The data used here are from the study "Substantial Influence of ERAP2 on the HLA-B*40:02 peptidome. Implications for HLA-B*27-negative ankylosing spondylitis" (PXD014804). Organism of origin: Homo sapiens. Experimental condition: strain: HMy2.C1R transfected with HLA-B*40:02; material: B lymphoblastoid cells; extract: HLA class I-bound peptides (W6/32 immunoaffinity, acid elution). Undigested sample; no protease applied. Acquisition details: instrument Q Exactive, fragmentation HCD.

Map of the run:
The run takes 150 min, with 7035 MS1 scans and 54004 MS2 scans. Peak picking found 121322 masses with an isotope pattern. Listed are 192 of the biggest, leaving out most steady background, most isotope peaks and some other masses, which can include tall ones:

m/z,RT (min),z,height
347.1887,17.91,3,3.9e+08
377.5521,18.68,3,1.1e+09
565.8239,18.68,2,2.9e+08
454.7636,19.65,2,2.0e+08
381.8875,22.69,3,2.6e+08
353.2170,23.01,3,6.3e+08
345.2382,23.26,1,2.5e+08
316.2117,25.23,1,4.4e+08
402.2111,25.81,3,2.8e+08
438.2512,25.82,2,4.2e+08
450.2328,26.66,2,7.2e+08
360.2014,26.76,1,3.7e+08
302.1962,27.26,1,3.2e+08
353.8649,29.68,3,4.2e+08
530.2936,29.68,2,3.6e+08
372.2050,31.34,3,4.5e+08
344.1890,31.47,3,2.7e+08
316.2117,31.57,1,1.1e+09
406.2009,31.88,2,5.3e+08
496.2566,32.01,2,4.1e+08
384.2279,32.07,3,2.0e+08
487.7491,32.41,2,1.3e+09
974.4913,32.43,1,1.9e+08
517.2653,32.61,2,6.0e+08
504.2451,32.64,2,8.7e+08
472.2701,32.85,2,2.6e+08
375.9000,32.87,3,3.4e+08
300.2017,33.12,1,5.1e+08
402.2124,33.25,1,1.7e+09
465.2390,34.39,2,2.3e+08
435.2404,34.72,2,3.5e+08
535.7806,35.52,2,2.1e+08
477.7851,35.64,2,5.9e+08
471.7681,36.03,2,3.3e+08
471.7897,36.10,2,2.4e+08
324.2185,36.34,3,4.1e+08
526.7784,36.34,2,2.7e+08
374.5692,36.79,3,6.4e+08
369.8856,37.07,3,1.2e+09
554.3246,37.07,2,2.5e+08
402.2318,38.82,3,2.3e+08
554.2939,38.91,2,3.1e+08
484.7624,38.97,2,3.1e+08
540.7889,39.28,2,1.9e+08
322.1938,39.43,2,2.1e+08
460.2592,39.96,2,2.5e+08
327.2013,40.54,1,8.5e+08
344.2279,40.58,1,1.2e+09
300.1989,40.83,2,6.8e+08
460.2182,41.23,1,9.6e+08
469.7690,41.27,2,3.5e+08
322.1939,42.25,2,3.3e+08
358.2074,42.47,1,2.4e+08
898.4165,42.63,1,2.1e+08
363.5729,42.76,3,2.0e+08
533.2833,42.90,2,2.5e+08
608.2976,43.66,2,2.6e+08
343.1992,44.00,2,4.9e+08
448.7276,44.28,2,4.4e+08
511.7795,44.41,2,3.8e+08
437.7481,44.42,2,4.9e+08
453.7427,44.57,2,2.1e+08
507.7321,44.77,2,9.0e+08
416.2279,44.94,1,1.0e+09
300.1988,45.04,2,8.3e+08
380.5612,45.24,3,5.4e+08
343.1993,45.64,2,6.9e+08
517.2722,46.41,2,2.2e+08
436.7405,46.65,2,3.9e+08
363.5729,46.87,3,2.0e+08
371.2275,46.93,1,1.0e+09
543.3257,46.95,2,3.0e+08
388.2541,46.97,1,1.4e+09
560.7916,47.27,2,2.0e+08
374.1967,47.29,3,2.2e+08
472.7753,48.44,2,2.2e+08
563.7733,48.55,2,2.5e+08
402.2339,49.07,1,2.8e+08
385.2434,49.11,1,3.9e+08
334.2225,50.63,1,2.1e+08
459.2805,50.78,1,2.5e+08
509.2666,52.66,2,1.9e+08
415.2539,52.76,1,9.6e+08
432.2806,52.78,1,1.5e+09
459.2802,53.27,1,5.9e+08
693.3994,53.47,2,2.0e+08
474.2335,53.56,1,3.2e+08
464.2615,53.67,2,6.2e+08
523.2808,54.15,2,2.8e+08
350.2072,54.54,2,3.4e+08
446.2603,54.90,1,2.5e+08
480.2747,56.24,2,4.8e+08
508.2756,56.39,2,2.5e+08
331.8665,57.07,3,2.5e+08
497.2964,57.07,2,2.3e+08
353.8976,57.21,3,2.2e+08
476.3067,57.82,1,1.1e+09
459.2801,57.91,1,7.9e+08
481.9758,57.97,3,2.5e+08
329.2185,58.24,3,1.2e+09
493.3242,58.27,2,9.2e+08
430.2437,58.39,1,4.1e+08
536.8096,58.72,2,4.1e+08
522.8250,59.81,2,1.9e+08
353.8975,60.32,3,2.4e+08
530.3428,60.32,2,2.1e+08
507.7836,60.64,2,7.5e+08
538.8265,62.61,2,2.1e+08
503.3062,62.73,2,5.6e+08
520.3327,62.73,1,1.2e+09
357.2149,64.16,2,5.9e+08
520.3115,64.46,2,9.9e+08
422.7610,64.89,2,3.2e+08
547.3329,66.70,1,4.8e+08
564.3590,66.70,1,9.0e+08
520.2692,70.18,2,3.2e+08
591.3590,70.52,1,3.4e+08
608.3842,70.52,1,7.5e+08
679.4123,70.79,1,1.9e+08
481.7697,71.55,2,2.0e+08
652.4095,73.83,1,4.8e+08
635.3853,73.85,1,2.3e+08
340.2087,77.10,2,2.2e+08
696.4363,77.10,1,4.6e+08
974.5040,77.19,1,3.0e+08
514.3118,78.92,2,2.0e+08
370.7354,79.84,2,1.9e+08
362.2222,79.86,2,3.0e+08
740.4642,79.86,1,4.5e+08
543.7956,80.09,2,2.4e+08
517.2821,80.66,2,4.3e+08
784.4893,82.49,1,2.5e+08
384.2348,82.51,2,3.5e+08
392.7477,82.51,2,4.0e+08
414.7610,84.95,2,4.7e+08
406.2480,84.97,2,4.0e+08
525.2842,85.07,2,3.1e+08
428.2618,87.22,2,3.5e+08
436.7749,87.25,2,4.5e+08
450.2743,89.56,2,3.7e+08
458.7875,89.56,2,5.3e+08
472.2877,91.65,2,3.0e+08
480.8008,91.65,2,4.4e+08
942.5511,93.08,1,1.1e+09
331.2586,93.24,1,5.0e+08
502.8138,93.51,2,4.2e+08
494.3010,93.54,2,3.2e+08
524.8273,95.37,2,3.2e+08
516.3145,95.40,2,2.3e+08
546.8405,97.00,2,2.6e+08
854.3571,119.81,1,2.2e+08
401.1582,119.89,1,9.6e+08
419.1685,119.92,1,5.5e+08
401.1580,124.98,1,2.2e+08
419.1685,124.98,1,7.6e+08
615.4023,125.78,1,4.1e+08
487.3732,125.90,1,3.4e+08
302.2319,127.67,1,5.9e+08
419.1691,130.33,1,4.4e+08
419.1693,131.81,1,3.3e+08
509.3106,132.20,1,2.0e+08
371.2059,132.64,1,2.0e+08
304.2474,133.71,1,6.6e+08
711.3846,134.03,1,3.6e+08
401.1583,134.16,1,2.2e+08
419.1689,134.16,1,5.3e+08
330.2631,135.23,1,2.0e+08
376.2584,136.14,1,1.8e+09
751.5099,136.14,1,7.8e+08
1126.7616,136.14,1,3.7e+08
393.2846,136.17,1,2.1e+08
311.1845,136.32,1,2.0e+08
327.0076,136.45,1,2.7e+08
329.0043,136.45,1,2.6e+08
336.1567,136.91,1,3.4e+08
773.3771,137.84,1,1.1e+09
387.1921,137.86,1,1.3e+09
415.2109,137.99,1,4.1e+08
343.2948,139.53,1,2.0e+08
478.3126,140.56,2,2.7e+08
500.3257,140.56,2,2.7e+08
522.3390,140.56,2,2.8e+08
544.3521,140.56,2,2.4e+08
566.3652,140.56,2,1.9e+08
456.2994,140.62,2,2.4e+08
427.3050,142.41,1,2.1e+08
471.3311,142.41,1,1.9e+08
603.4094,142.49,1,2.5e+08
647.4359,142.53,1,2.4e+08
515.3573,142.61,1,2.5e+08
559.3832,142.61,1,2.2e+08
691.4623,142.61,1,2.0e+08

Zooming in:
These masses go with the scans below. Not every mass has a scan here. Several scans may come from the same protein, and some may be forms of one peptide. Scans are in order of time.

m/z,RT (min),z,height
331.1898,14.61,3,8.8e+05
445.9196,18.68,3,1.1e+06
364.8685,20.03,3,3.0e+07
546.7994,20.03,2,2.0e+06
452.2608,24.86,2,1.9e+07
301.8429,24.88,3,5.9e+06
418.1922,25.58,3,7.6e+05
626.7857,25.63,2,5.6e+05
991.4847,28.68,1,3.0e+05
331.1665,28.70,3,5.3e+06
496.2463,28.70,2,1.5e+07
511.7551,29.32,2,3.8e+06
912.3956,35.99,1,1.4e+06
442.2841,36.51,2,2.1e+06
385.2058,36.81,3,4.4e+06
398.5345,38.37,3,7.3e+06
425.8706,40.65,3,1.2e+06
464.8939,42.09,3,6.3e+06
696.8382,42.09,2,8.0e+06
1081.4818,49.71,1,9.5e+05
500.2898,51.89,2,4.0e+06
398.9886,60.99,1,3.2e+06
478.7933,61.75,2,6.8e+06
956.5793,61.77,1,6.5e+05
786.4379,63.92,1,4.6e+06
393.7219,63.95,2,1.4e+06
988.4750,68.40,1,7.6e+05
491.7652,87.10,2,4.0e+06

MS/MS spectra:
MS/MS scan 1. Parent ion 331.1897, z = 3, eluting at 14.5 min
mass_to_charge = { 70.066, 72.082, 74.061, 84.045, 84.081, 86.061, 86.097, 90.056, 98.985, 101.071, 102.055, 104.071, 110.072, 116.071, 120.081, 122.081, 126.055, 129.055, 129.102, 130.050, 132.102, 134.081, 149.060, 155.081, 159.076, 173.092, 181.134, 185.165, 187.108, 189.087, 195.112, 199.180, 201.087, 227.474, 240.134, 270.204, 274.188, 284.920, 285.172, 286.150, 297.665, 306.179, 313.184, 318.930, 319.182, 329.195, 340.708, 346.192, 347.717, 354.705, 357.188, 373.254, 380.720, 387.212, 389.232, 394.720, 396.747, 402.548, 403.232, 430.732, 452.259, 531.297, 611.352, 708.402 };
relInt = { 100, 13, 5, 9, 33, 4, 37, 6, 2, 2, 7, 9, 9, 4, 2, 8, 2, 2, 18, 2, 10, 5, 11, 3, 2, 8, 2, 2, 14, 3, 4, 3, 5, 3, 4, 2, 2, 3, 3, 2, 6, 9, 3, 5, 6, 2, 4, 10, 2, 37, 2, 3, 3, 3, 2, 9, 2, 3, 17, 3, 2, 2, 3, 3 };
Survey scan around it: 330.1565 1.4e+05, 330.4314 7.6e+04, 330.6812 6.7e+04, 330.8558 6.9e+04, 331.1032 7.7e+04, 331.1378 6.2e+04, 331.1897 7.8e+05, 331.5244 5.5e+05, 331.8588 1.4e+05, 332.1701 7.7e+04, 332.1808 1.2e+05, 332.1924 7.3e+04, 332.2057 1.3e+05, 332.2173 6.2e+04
Top candidate: KEKQPPPPA
Assignment confidence: fairly high, 90%
Competing matches: none
Assigned peaks:
* 70.066 = imm(P)
* 84.045 = imm(E-H2O)
* 84.081 = imm(K-NH3)
* 90.056 = y1
* 101.071 = imm(Q)
* 102.055 = imm(E)
* 187.108 = y2
* 195.112 = int(PP)
* 240.134 = b2-H2O
* 297.665 = b5-NH3^2
* 306.179 = b5^2
* 346.192 = b6-NH3^2
* 354.705 = b6^2
* 394.720 = b7-NH3^2
* 403.232 = b7^2
* 611.352 = b5
* 708.402 = b6

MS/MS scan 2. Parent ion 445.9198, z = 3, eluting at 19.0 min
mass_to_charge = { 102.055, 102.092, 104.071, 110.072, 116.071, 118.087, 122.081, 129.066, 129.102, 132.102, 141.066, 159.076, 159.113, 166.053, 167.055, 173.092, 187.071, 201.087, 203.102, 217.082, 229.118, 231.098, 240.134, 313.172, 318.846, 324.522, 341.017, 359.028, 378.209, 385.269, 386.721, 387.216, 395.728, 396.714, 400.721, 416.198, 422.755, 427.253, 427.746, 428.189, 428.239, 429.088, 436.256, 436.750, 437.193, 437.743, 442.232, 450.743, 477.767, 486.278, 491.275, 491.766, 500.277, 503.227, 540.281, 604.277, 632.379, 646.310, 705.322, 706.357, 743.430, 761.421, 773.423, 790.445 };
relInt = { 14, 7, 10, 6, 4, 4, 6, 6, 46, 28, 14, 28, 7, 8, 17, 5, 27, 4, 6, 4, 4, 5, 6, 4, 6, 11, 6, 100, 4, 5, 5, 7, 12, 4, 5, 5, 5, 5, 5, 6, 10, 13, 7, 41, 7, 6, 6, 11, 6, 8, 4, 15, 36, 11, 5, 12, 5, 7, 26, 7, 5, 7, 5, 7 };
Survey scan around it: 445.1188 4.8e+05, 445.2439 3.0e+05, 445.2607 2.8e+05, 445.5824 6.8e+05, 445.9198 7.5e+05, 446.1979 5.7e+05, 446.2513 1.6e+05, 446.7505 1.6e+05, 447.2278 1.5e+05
Top candidate: unassigned

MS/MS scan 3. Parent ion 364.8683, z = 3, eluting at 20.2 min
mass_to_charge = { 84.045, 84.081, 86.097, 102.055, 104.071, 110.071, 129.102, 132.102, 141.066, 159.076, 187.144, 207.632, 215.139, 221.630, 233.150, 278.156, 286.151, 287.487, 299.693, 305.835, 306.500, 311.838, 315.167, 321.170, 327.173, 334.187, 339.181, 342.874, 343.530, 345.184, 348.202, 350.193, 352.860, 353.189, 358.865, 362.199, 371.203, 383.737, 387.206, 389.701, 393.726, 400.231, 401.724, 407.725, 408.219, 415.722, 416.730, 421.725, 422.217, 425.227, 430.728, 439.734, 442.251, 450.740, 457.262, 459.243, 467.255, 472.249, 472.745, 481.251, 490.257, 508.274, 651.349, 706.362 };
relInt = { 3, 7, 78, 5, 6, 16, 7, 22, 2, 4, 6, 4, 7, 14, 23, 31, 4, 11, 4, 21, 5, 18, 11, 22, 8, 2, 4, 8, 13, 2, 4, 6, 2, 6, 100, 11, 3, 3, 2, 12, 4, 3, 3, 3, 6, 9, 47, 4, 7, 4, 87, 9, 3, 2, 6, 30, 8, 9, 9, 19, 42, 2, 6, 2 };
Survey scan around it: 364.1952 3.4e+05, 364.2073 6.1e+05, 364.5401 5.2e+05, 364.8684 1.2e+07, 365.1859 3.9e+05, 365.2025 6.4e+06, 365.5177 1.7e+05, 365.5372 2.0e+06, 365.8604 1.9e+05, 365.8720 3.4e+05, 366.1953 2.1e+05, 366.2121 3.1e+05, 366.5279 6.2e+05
Top candidate: RERPPSHTL
Assignment confidence: high, 99%
Competing matches: none
Assigned peaks:
* 84.045 = imm(E-H2O)
* 86.097 = imm(L/I)
* 102.055 = imm(E)
* 110.071 = imm(H)
* 132.102 = y1
* 215.139 = y2-H2O
* 221.630 = b3^2
* 233.150 = y2
* 286.151 = b2
* 353.189 = b6-H2O^2
* 358.865 = prec-H2O^3
* 362.199 = b6^2
* 421.725 = b7-H2O^2
* 422.217 = b7-NH3^2
* 425.227 = b3-NH3
* 430.728 = b7^2
* 442.251 = b3
* 472.249 = b8-H2O^2
* 481.251 = b8^2
* 651.349 = y6
* 706.362 = b6-NH3

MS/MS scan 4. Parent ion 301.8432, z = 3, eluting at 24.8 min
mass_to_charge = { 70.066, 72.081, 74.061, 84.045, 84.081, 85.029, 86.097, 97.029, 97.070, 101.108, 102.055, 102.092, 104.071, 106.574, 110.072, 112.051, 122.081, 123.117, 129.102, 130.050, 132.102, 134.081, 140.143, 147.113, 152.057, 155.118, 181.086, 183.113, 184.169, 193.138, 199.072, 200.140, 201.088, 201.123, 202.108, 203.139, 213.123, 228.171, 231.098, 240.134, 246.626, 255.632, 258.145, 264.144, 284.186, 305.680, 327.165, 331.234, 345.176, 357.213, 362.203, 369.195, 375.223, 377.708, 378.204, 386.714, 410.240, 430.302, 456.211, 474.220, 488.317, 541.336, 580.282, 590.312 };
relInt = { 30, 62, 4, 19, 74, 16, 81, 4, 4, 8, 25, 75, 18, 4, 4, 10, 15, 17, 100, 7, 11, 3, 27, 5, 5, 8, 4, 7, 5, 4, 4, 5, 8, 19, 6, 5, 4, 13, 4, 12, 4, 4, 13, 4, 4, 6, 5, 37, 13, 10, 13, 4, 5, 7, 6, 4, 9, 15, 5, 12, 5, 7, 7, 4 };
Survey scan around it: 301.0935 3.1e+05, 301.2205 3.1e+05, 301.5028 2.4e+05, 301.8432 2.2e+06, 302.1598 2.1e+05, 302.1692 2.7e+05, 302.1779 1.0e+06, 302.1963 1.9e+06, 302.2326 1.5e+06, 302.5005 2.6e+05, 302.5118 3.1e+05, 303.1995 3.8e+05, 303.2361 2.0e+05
Top candidate: KESEVKAL
Assignment confidence: high, 99%
Competing matches: none
Assigned peaks:
* 72.081 = imm(V)
* 84.045 = imm(E-H2O)
* 84.081 = imm(K-NH3)
* 86.097 = imm(L/I)
* 101.108 = a1
* 102.055 = imm(E)
* 132.102 = y1
* 203.139 = y2
* 240.134 = b2-H2O
* 258.145 = b2
* 327.165 = b3-H2O
* 331.234 = y3
* 345.176 = b3
* 357.213 = int(EVK)
* 377.708 = b7-H2O^2
* 378.204 = b7-NH3^2
* 386.714 = b7^2
* 430.302 = y4
* 456.211 = b4-H2O
* 474.220 = b4
* 541.336 = y5-H2O

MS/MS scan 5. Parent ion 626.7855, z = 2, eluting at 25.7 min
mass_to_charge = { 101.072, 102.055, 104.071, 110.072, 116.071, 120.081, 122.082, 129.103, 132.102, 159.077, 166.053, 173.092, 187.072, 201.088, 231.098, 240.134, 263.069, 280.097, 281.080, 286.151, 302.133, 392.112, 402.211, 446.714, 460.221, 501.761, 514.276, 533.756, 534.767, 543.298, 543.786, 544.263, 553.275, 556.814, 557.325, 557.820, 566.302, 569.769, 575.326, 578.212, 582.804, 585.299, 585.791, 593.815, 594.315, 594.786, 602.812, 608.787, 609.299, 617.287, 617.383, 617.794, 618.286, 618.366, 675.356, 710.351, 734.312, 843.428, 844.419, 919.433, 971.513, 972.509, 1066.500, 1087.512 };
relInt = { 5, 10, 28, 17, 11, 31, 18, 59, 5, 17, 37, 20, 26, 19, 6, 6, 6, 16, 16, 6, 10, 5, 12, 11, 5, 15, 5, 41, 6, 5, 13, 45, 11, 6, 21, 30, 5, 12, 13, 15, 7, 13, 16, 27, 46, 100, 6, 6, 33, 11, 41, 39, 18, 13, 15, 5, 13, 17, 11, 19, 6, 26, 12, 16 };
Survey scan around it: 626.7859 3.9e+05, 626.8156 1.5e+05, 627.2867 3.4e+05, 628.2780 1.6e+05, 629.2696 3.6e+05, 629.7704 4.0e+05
Top candidate: GEFGKRPAEDM[Oxidation]
Assignment confidence: high, 99%
Competing matches: none
Assigned peaks:
* 102.055 = imm(E)
* 120.081 = imm(F)
* 159.077 = a2
* 166.053 = y1
* 187.072 = b2
* 263.069 = y2-H2O
* 281.080 = y2
* 392.112 = y3-H2O
* 460.221 = y8^2
* 533.756 = y9^2
* 544.263 = b10^2
* 578.212 = y5
* 594.786 = prec-CH4SO^2
* 675.356 = b6
* 734.312 = y6
* 919.433 = y8
* 1066.500 = y9
* 1087.512 = b10

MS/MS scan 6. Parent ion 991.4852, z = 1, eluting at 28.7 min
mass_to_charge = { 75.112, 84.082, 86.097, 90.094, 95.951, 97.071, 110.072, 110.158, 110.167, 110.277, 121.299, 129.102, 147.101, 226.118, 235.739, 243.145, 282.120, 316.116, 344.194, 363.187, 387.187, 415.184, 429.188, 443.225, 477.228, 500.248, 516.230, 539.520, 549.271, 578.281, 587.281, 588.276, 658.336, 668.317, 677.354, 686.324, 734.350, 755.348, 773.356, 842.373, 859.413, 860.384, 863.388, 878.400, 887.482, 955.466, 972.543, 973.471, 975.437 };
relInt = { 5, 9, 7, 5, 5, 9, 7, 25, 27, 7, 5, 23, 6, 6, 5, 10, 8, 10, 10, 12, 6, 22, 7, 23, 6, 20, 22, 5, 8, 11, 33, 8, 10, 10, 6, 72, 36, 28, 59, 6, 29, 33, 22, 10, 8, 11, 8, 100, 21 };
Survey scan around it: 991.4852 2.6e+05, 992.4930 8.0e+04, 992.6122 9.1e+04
Top candidate: KEFSGHSSL
Assignment confidence: high, 99%
Competing matches: none
Assigned peaks:
* 84.082 = imm(K-NH3)
* 86.097 = imm(L/I)
* 110.072 = imm(H)
* 282.120 = int(SGH)
* 429.188 = int(FSGH)
* 443.225 = y4
* 500.248 = y5
* 549.271 = b5
* 587.281 = y6
* 658.336 = a6
* 668.317 = b6-H2O
* 686.324 = b6
* 734.350 = y7
* 755.348 = b7-H2O
* 773.356 = b7
* 842.373 = b8-H2O
* 860.384 = b8
* 863.388 = y8
* 973.471 = prec-H2O

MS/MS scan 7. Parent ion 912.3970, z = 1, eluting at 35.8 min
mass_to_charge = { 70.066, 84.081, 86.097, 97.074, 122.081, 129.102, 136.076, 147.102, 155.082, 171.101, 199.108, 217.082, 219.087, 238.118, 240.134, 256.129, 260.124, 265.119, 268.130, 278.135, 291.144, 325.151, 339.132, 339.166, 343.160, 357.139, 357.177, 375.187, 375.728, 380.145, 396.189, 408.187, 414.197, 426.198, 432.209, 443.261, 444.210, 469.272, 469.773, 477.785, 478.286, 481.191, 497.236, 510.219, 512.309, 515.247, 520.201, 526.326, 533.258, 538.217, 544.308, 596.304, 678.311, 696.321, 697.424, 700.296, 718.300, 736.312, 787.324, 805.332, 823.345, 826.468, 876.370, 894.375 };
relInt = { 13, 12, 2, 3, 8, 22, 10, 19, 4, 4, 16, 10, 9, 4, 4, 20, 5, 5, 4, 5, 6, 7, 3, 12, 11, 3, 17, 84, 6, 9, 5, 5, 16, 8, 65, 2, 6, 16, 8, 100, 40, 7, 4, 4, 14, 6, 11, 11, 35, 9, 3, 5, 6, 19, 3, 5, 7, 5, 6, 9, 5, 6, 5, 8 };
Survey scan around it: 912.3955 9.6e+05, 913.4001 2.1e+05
Top candidate: SEYTGPTSA
Assignment confidence: high, 99%
Competing matches: none
Assigned peaks:
* 70.066 = imm(P)
* 136.076 = imm(Y)
* 155.082 = int(GP)
* 199.108 = int(PT)
* 217.082 = b2
* 238.118 = int(TGP-H2O)
* 256.129 = int(TGP)
* 260.124 = y3-H2O
* 265.119 = int(YT)
* 278.135 = y3
* 343.160 = int(GPTS)
* 357.177 = y4-H2O
* 375.187 = y4
* 380.145 = b3
* 414.197 = y5-H2O
* 432.209 = y5
* 481.191 = b4
* 510.219 = a5
* 515.247 = y6-H2O
* 520.201 = b5-H2O
* 533.258 = y6
* 538.217 = b5
* 678.311 = y7-H2O
* 696.321 = y7
* 718.300 = b7-H2O
* 736.312 = b7
* 805.332 = b8-H2O
* 823.345 = b8
* 894.375 = prec-H2O

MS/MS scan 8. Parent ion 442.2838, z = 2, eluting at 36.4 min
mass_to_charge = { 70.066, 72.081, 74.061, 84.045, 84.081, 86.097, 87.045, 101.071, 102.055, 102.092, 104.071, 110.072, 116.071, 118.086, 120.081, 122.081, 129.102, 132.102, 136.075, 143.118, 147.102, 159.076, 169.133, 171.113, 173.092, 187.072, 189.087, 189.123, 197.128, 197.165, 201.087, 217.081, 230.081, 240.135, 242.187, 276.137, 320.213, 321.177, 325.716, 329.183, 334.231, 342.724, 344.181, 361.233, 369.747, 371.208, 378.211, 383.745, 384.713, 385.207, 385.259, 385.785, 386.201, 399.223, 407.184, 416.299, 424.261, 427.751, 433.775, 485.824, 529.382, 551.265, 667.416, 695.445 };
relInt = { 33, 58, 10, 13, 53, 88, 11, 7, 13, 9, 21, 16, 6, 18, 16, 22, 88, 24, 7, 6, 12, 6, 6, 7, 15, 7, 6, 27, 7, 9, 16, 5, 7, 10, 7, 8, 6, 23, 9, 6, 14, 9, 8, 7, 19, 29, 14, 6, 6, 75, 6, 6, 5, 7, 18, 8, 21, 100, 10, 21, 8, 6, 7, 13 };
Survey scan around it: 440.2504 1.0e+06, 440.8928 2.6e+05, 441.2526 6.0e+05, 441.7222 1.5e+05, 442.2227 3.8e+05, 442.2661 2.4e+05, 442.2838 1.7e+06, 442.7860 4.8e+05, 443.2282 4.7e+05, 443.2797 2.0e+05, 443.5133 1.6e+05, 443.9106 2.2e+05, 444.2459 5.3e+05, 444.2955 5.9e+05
Top candidate: KEKPLVAV
Assignment confidence: medium, 80%
Competing matches: anything else (very low, 20%)
Assigned peaks:
* 70.066 = imm(P)
* 72.081 = imm(V)
* 84.045 = imm(E-H2O)
* 84.081 = imm(K-NH3)
* 86.097 = imm(L/I)
* 102.055 = imm(E)
* 118.086 = y1
* 171.113 = y2-H2O
* 189.123 = y2
* 240.135 = b2-H2O
* 383.745 = b7^2
* 433.775 = prec-NH3^2
* 695.445 = b6

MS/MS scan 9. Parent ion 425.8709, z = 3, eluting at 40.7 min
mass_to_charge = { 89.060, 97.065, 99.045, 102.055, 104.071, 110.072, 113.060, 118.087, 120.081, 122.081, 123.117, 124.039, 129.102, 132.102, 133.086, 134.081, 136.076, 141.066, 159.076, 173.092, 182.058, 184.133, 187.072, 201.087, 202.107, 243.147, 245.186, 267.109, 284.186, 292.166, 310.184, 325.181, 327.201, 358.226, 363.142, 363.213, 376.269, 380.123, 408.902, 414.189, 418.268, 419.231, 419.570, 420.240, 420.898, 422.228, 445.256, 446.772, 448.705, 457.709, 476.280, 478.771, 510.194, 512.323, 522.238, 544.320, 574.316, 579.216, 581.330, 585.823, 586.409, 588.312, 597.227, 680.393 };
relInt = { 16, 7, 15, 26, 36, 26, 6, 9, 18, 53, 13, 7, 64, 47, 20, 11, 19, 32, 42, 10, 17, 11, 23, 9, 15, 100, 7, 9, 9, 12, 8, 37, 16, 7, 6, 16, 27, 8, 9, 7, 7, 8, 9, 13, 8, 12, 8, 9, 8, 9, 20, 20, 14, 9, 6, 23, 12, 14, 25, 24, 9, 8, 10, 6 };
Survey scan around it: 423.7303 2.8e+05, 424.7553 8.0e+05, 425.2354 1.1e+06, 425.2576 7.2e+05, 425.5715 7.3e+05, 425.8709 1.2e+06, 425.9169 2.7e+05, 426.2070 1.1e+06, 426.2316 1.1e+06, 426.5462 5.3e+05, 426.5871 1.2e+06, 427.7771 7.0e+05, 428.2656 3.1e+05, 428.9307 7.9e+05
Top candidate: GERHFAESETL
Assignment confidence: high, 98%
Competing matches: none
Assigned peaks:
* 102.055 = imm(E)
* 110.072 = imm(H)
* 120.081 = imm(F)
* 132.102 = y1
* 159.076 = a2
* 187.072 = b2
* 414.189 = b7^2
* 448.705 = b8-H2O^2
* 457.709 = b8^2

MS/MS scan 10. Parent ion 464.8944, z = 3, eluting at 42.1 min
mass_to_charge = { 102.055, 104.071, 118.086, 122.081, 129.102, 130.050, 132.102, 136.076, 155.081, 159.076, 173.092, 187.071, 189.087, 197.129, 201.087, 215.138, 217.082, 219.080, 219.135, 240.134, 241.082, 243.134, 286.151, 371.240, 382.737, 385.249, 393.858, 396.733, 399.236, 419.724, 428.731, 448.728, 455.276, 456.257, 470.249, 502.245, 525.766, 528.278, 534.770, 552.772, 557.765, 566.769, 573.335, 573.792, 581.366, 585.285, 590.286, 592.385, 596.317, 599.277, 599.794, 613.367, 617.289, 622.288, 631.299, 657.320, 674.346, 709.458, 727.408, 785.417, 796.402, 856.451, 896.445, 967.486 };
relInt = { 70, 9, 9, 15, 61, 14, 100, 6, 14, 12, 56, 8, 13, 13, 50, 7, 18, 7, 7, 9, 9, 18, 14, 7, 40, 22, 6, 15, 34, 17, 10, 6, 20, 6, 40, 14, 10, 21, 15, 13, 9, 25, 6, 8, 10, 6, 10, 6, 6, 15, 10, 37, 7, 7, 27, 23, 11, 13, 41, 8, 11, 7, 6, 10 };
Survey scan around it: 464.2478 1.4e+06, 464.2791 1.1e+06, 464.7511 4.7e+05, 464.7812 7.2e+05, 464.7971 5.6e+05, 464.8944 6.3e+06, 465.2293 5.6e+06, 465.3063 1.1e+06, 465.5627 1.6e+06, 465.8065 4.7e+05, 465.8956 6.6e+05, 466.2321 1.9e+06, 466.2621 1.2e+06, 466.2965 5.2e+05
Top candidate: RELEEKAM[Oxidation]EEL
Assignment confidence: high, 99%
Competing matches: none
Assigned peaks:
* 102.055 = imm(E)
* 132.102 = y1
* 243.134 = y2-H2O
* 286.151 = b2
* 371.240 = a3
* 399.236 = b3
* 419.724 = b7-H2O^2
* 428.731 = b7^2
* 502.245 = b8^2
* 528.278 = b4
* 557.765 = b9-H2O^2
* 566.769 = b9^2
* 622.288 = b10-H2O^2
* 631.299 = b10^2
* 657.320 = b5
* 785.417 = b6
* 856.451 = b7

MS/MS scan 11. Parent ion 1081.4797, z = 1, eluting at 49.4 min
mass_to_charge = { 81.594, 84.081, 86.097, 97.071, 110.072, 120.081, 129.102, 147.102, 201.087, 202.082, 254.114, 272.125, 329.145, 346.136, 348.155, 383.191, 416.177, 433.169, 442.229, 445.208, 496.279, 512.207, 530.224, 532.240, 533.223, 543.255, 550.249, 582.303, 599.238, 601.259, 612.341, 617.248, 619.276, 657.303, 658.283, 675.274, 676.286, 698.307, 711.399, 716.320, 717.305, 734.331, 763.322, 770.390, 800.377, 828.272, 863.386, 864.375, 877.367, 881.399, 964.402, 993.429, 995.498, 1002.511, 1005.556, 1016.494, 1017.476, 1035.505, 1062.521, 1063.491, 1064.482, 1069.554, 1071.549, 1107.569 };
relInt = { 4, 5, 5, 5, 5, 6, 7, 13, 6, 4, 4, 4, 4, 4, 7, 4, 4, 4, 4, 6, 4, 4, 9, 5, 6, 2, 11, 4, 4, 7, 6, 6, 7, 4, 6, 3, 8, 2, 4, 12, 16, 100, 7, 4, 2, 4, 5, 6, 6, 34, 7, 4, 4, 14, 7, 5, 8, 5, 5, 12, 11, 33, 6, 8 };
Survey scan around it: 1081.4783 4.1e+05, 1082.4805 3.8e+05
Top candidate: AEFPSSGSNSV
Assignment confidence: high, 99%
Competing matches: none
Assigned peaks:
* 120.081 = imm(F)
* 201.087 = b2
* 202.082 = int(SN)
* 254.114 = int(PSS-H2O)
* 272.125 = int(PSS)
* 329.145 = int(PSSG)
* 346.136 = int(SGSN)
* 348.155 = b3
* 416.177 = int(PSSGS)
* 445.208 = b4
* 530.224 = int(PSSGSN)
* 532.240 = b5
* 533.223 = y6-NH3
* 550.249 = y6
* 601.259 = b6-H2O
* 619.276 = b6
* 658.283 = b7-H2O
* 716.320 = y8-H2O
* 717.305 = y8-NH3
* 734.331 = y8
* 763.322 = b8
* 863.386 = y9-H2O
* 864.375 = y9-NH3
* 877.367 = b9
* 881.399 = y9
* 964.402 = b10

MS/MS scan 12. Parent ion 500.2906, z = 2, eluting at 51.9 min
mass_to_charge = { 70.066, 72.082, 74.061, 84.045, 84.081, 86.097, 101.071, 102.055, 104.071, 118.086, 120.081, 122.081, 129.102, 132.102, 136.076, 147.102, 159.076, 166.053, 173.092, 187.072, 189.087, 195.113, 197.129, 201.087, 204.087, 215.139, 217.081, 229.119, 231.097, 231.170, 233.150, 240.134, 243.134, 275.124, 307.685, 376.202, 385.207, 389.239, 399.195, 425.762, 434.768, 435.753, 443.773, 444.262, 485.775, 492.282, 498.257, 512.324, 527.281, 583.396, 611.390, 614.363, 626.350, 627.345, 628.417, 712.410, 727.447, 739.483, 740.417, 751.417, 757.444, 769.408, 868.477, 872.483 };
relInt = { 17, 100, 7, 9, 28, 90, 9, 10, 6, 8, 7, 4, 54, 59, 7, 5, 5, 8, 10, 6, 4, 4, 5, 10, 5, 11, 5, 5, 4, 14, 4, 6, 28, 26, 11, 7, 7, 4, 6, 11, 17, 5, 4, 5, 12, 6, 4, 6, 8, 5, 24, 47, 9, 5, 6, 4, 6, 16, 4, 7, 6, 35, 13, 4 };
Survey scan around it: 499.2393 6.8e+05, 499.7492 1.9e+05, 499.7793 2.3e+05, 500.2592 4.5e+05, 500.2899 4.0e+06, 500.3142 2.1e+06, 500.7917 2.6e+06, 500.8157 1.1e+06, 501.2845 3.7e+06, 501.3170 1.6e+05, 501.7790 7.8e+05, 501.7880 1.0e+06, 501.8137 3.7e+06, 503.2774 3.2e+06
Top candidate: none found

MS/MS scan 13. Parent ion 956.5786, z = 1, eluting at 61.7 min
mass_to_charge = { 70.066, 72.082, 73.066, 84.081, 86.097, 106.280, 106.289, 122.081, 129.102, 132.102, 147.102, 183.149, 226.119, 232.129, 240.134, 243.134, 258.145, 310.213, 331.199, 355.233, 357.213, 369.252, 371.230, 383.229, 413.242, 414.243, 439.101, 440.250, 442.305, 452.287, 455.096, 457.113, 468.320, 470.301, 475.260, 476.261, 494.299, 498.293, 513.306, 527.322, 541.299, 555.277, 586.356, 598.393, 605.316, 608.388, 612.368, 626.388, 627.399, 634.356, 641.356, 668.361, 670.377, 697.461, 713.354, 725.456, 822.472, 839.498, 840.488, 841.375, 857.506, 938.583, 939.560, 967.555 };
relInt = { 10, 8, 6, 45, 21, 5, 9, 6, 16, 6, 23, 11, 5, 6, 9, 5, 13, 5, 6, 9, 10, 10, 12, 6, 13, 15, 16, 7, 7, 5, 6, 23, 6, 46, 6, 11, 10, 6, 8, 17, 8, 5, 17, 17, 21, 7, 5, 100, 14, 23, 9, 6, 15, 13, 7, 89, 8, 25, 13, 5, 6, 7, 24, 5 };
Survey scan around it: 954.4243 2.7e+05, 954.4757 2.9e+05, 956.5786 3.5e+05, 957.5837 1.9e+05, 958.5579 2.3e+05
Top candidate: KEIVGVVNV
Assignment confidence: high, 99%
Competing matches: none
Assigned peaks:
* 72.082 = imm(V)
* 84.081 = imm(K-NH3)
* 86.097 = imm(L/I)
* 232.129 = y2
* 243.134 = int(EI)
* 258.145 = b2
* 331.199 = y3
* 355.233 = int(VGVV)
* 369.252 = int(IVGV)
* 371.230 = b3
* 413.242 = y4-NH3
* 442.305 = a4
* 452.287 = b4-H2O
* 470.301 = b4
* 527.322 = b5
* 586.356 = y6
* 598.393 = a6
* 626.388 = b6
* 697.461 = a7
* 725.456 = b7
* 822.472 = b8-NH3
* 839.498 = b8
* 939.560 = prec-NH3

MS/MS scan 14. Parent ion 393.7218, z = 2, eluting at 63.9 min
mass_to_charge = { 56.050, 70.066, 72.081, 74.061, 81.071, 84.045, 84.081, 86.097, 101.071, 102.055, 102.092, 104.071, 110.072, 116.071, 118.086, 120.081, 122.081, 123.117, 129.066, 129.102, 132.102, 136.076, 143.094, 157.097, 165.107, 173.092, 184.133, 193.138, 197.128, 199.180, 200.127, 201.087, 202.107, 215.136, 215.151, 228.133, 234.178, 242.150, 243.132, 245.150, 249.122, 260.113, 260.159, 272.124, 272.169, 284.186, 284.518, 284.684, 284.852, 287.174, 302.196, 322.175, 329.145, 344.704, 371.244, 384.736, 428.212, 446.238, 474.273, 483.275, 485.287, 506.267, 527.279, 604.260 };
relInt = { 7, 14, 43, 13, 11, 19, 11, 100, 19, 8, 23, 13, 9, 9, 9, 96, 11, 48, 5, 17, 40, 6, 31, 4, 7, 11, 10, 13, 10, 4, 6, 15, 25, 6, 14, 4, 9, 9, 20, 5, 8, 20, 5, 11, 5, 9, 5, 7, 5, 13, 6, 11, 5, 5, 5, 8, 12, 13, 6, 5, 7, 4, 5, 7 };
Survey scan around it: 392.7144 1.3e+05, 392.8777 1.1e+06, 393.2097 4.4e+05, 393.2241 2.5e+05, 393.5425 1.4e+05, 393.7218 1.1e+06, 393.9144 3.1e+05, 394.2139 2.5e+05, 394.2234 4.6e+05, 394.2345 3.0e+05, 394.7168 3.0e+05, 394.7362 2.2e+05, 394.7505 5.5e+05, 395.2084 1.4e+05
Top candidate: AEAVGVQL
Assignment confidence: fairly high, 95%
Competing matches: none
Assigned peaks:
* 72.081 = imm(V)
* 84.045 = imm(E-H2O)
* 86.097 = imm(L/I)
* 101.071 = imm(Q)
* 102.055 = imm(E)
* 132.102 = y1
* 173.092 = a2
* 201.087 = b2
* 228.133 = int(AVG)
* 242.150 = y2-H2O
* 243.132 = y2-NH3
* 260.159 = y2
* 272.124 = b3
* 428.212 = b5
* 527.279 = b6

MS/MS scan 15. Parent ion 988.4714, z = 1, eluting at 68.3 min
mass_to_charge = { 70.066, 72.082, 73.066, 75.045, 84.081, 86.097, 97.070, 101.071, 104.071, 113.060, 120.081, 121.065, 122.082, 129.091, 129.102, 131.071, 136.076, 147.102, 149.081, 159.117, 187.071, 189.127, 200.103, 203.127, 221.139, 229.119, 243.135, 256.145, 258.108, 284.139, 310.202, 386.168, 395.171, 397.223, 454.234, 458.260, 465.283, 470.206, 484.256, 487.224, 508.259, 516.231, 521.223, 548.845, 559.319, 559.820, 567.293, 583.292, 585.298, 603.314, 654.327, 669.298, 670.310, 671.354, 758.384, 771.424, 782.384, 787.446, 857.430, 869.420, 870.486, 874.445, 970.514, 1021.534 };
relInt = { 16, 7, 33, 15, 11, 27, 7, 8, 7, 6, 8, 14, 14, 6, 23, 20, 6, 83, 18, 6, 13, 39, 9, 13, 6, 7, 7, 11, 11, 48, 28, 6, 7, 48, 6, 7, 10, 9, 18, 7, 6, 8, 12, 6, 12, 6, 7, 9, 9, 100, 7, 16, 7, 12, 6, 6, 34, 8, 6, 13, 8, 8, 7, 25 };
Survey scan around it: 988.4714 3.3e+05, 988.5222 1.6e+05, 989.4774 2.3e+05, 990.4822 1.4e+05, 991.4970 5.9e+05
Top candidate: GEAQPWLST
Assignment confidence: high, 99%
Competing matches: none
Assigned peaks:
* 70.066 = imm(P)
* 86.097 = imm(L/I)
* 101.071 = imm(Q)
* 187.071 = b2
* 258.108 = b3
* 386.168 = b4
* 397.223 = int(PWL)
* 484.256 = int(PWLS)
* 585.298 = y5-H2O
* 603.314 = y5
* 669.298 = b6
* 782.384 = b7
* 869.420 = b8

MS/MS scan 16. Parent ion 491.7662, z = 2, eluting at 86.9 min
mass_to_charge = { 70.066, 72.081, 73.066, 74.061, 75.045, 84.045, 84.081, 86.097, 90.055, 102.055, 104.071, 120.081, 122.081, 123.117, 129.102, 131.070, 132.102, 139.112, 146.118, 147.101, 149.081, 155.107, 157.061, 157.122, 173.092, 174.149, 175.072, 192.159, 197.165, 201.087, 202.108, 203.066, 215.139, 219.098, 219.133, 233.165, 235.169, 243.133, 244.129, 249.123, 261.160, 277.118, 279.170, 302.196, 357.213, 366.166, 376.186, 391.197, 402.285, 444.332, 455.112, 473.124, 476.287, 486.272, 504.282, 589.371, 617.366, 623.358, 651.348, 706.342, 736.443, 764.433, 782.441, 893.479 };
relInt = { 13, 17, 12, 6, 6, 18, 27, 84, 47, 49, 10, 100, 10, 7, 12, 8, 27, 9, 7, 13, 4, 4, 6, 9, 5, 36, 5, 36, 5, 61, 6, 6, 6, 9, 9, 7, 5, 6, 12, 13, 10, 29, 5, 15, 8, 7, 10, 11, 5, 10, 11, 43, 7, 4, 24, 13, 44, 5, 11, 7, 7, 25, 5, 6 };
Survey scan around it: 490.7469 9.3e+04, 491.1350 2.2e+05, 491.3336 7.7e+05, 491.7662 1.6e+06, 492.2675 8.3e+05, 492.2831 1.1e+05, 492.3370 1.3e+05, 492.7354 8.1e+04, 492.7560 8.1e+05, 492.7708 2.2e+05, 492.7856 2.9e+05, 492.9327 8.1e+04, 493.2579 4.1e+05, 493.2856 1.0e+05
Top candidate: KDFIIFEA
Assignment confidence: high, 99%
Competing matches: none
Assigned peaks:
* 84.045 = imm(E-H2O)
* 84.081 = imm(K-NH3)
* 86.097 = imm(L/I)
* 90.055 = y1
* 102.055 = imm(E)
* 120.081 = imm(F)
* 201.087 = y2-H2O
* 219.098 = y2
* 233.165 = int(FI-CO)
* 244.129 = b2
* 249.123 = int(FE-CO)
* 261.160 = int(FI)
* 277.118 = int(FE)
* 366.166 = y3
* 376.186 = int(DFI)
* 391.197 = b3
* 476.287 = a4
* 486.272 = b4-H2O
* 504.282 = b4
* 589.371 = a5
* 617.366 = b5
* 736.443 = a6
* 764.433 = b6
* 893.479 = b7

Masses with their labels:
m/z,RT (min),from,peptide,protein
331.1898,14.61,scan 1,KEKQPPPPA,IRF2BP2
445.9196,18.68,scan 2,unknown,-
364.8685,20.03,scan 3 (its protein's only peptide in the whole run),RERPPSHTL,AUTS2 (rests on one peptide)
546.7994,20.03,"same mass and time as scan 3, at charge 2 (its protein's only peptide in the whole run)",RERPPSHTL,AUTS2 (rests on one peptide)
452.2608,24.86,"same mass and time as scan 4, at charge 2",KESEVKAL,PPP4C
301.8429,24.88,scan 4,KESEVKAL,PPP4C
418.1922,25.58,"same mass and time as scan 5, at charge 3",GEFGKRPAEDM[Oxidation],HNRNPK
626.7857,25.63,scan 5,GEFGKRPAEDM[Oxidation],HNRNPK
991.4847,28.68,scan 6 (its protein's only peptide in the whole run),KEFSGHSSL,ZNF766 (rests on one peptide)
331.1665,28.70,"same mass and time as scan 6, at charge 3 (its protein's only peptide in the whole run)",KEFSGHSSL,ZNF766 (rests on one peptide)
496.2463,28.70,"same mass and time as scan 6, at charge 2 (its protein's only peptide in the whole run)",KEFSGHSSL,ZNF766 (rests on one peptide)
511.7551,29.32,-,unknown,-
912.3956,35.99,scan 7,SEYTGPTSA,RNF169
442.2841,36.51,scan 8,KEKPLVAV (uncertain),"RNF169, if the peptide is right"
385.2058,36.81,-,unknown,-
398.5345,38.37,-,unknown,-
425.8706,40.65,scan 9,GERHFAESETL,ARID4B (or a close relative)
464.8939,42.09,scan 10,RELEEKAM[Oxidation]EEL,KIF2C
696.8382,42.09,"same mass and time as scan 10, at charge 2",RELEEKAM[Oxidation]EEL,KIF2C
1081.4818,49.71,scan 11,AEFPSSGSNSV,ARID4B
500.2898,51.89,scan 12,unknown,-
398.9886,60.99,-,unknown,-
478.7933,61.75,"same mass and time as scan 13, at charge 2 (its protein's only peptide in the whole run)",KEIVGVVNV,RFT1 (rests on one peptide)
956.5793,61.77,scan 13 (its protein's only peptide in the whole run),KEIVGVVNV,RFT1 (rests on one peptide)
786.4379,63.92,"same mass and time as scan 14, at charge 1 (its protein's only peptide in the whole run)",AEAVGVQL,ARHGAP30 (rests on one peptide)
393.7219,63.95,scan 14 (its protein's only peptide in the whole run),AEAVGVQL,ARHGAP30 (rests on one peptide)
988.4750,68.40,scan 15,GEAQPWLST,IRF2BP2
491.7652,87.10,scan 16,KDFIIFEA,PPP4C

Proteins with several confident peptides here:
- Scans 1 and 15: 2 peptides of Interferon regulatory factor 2-binding protein 2 (IRF2BP2, Q7Z5L9). These scans cover residues 257-265 and 374-382 of its 587 residues.
- Scans 4 and 16: 2 peptides of Serine/threonine-protein phosphatase 4 catalytic subunit (PPP4C, P60510). These scans cover residues 21-28 and 281-288 of its 307 residues.
- Scans 9 and 11: 2 peptides of AT-rich interactive domain-containing protein 4B (ARID4B, Q4LE39). These scans cover residues 110-120 and 1009-1019 of its 1312 residues. 1 of the peptides could also come from a close relative.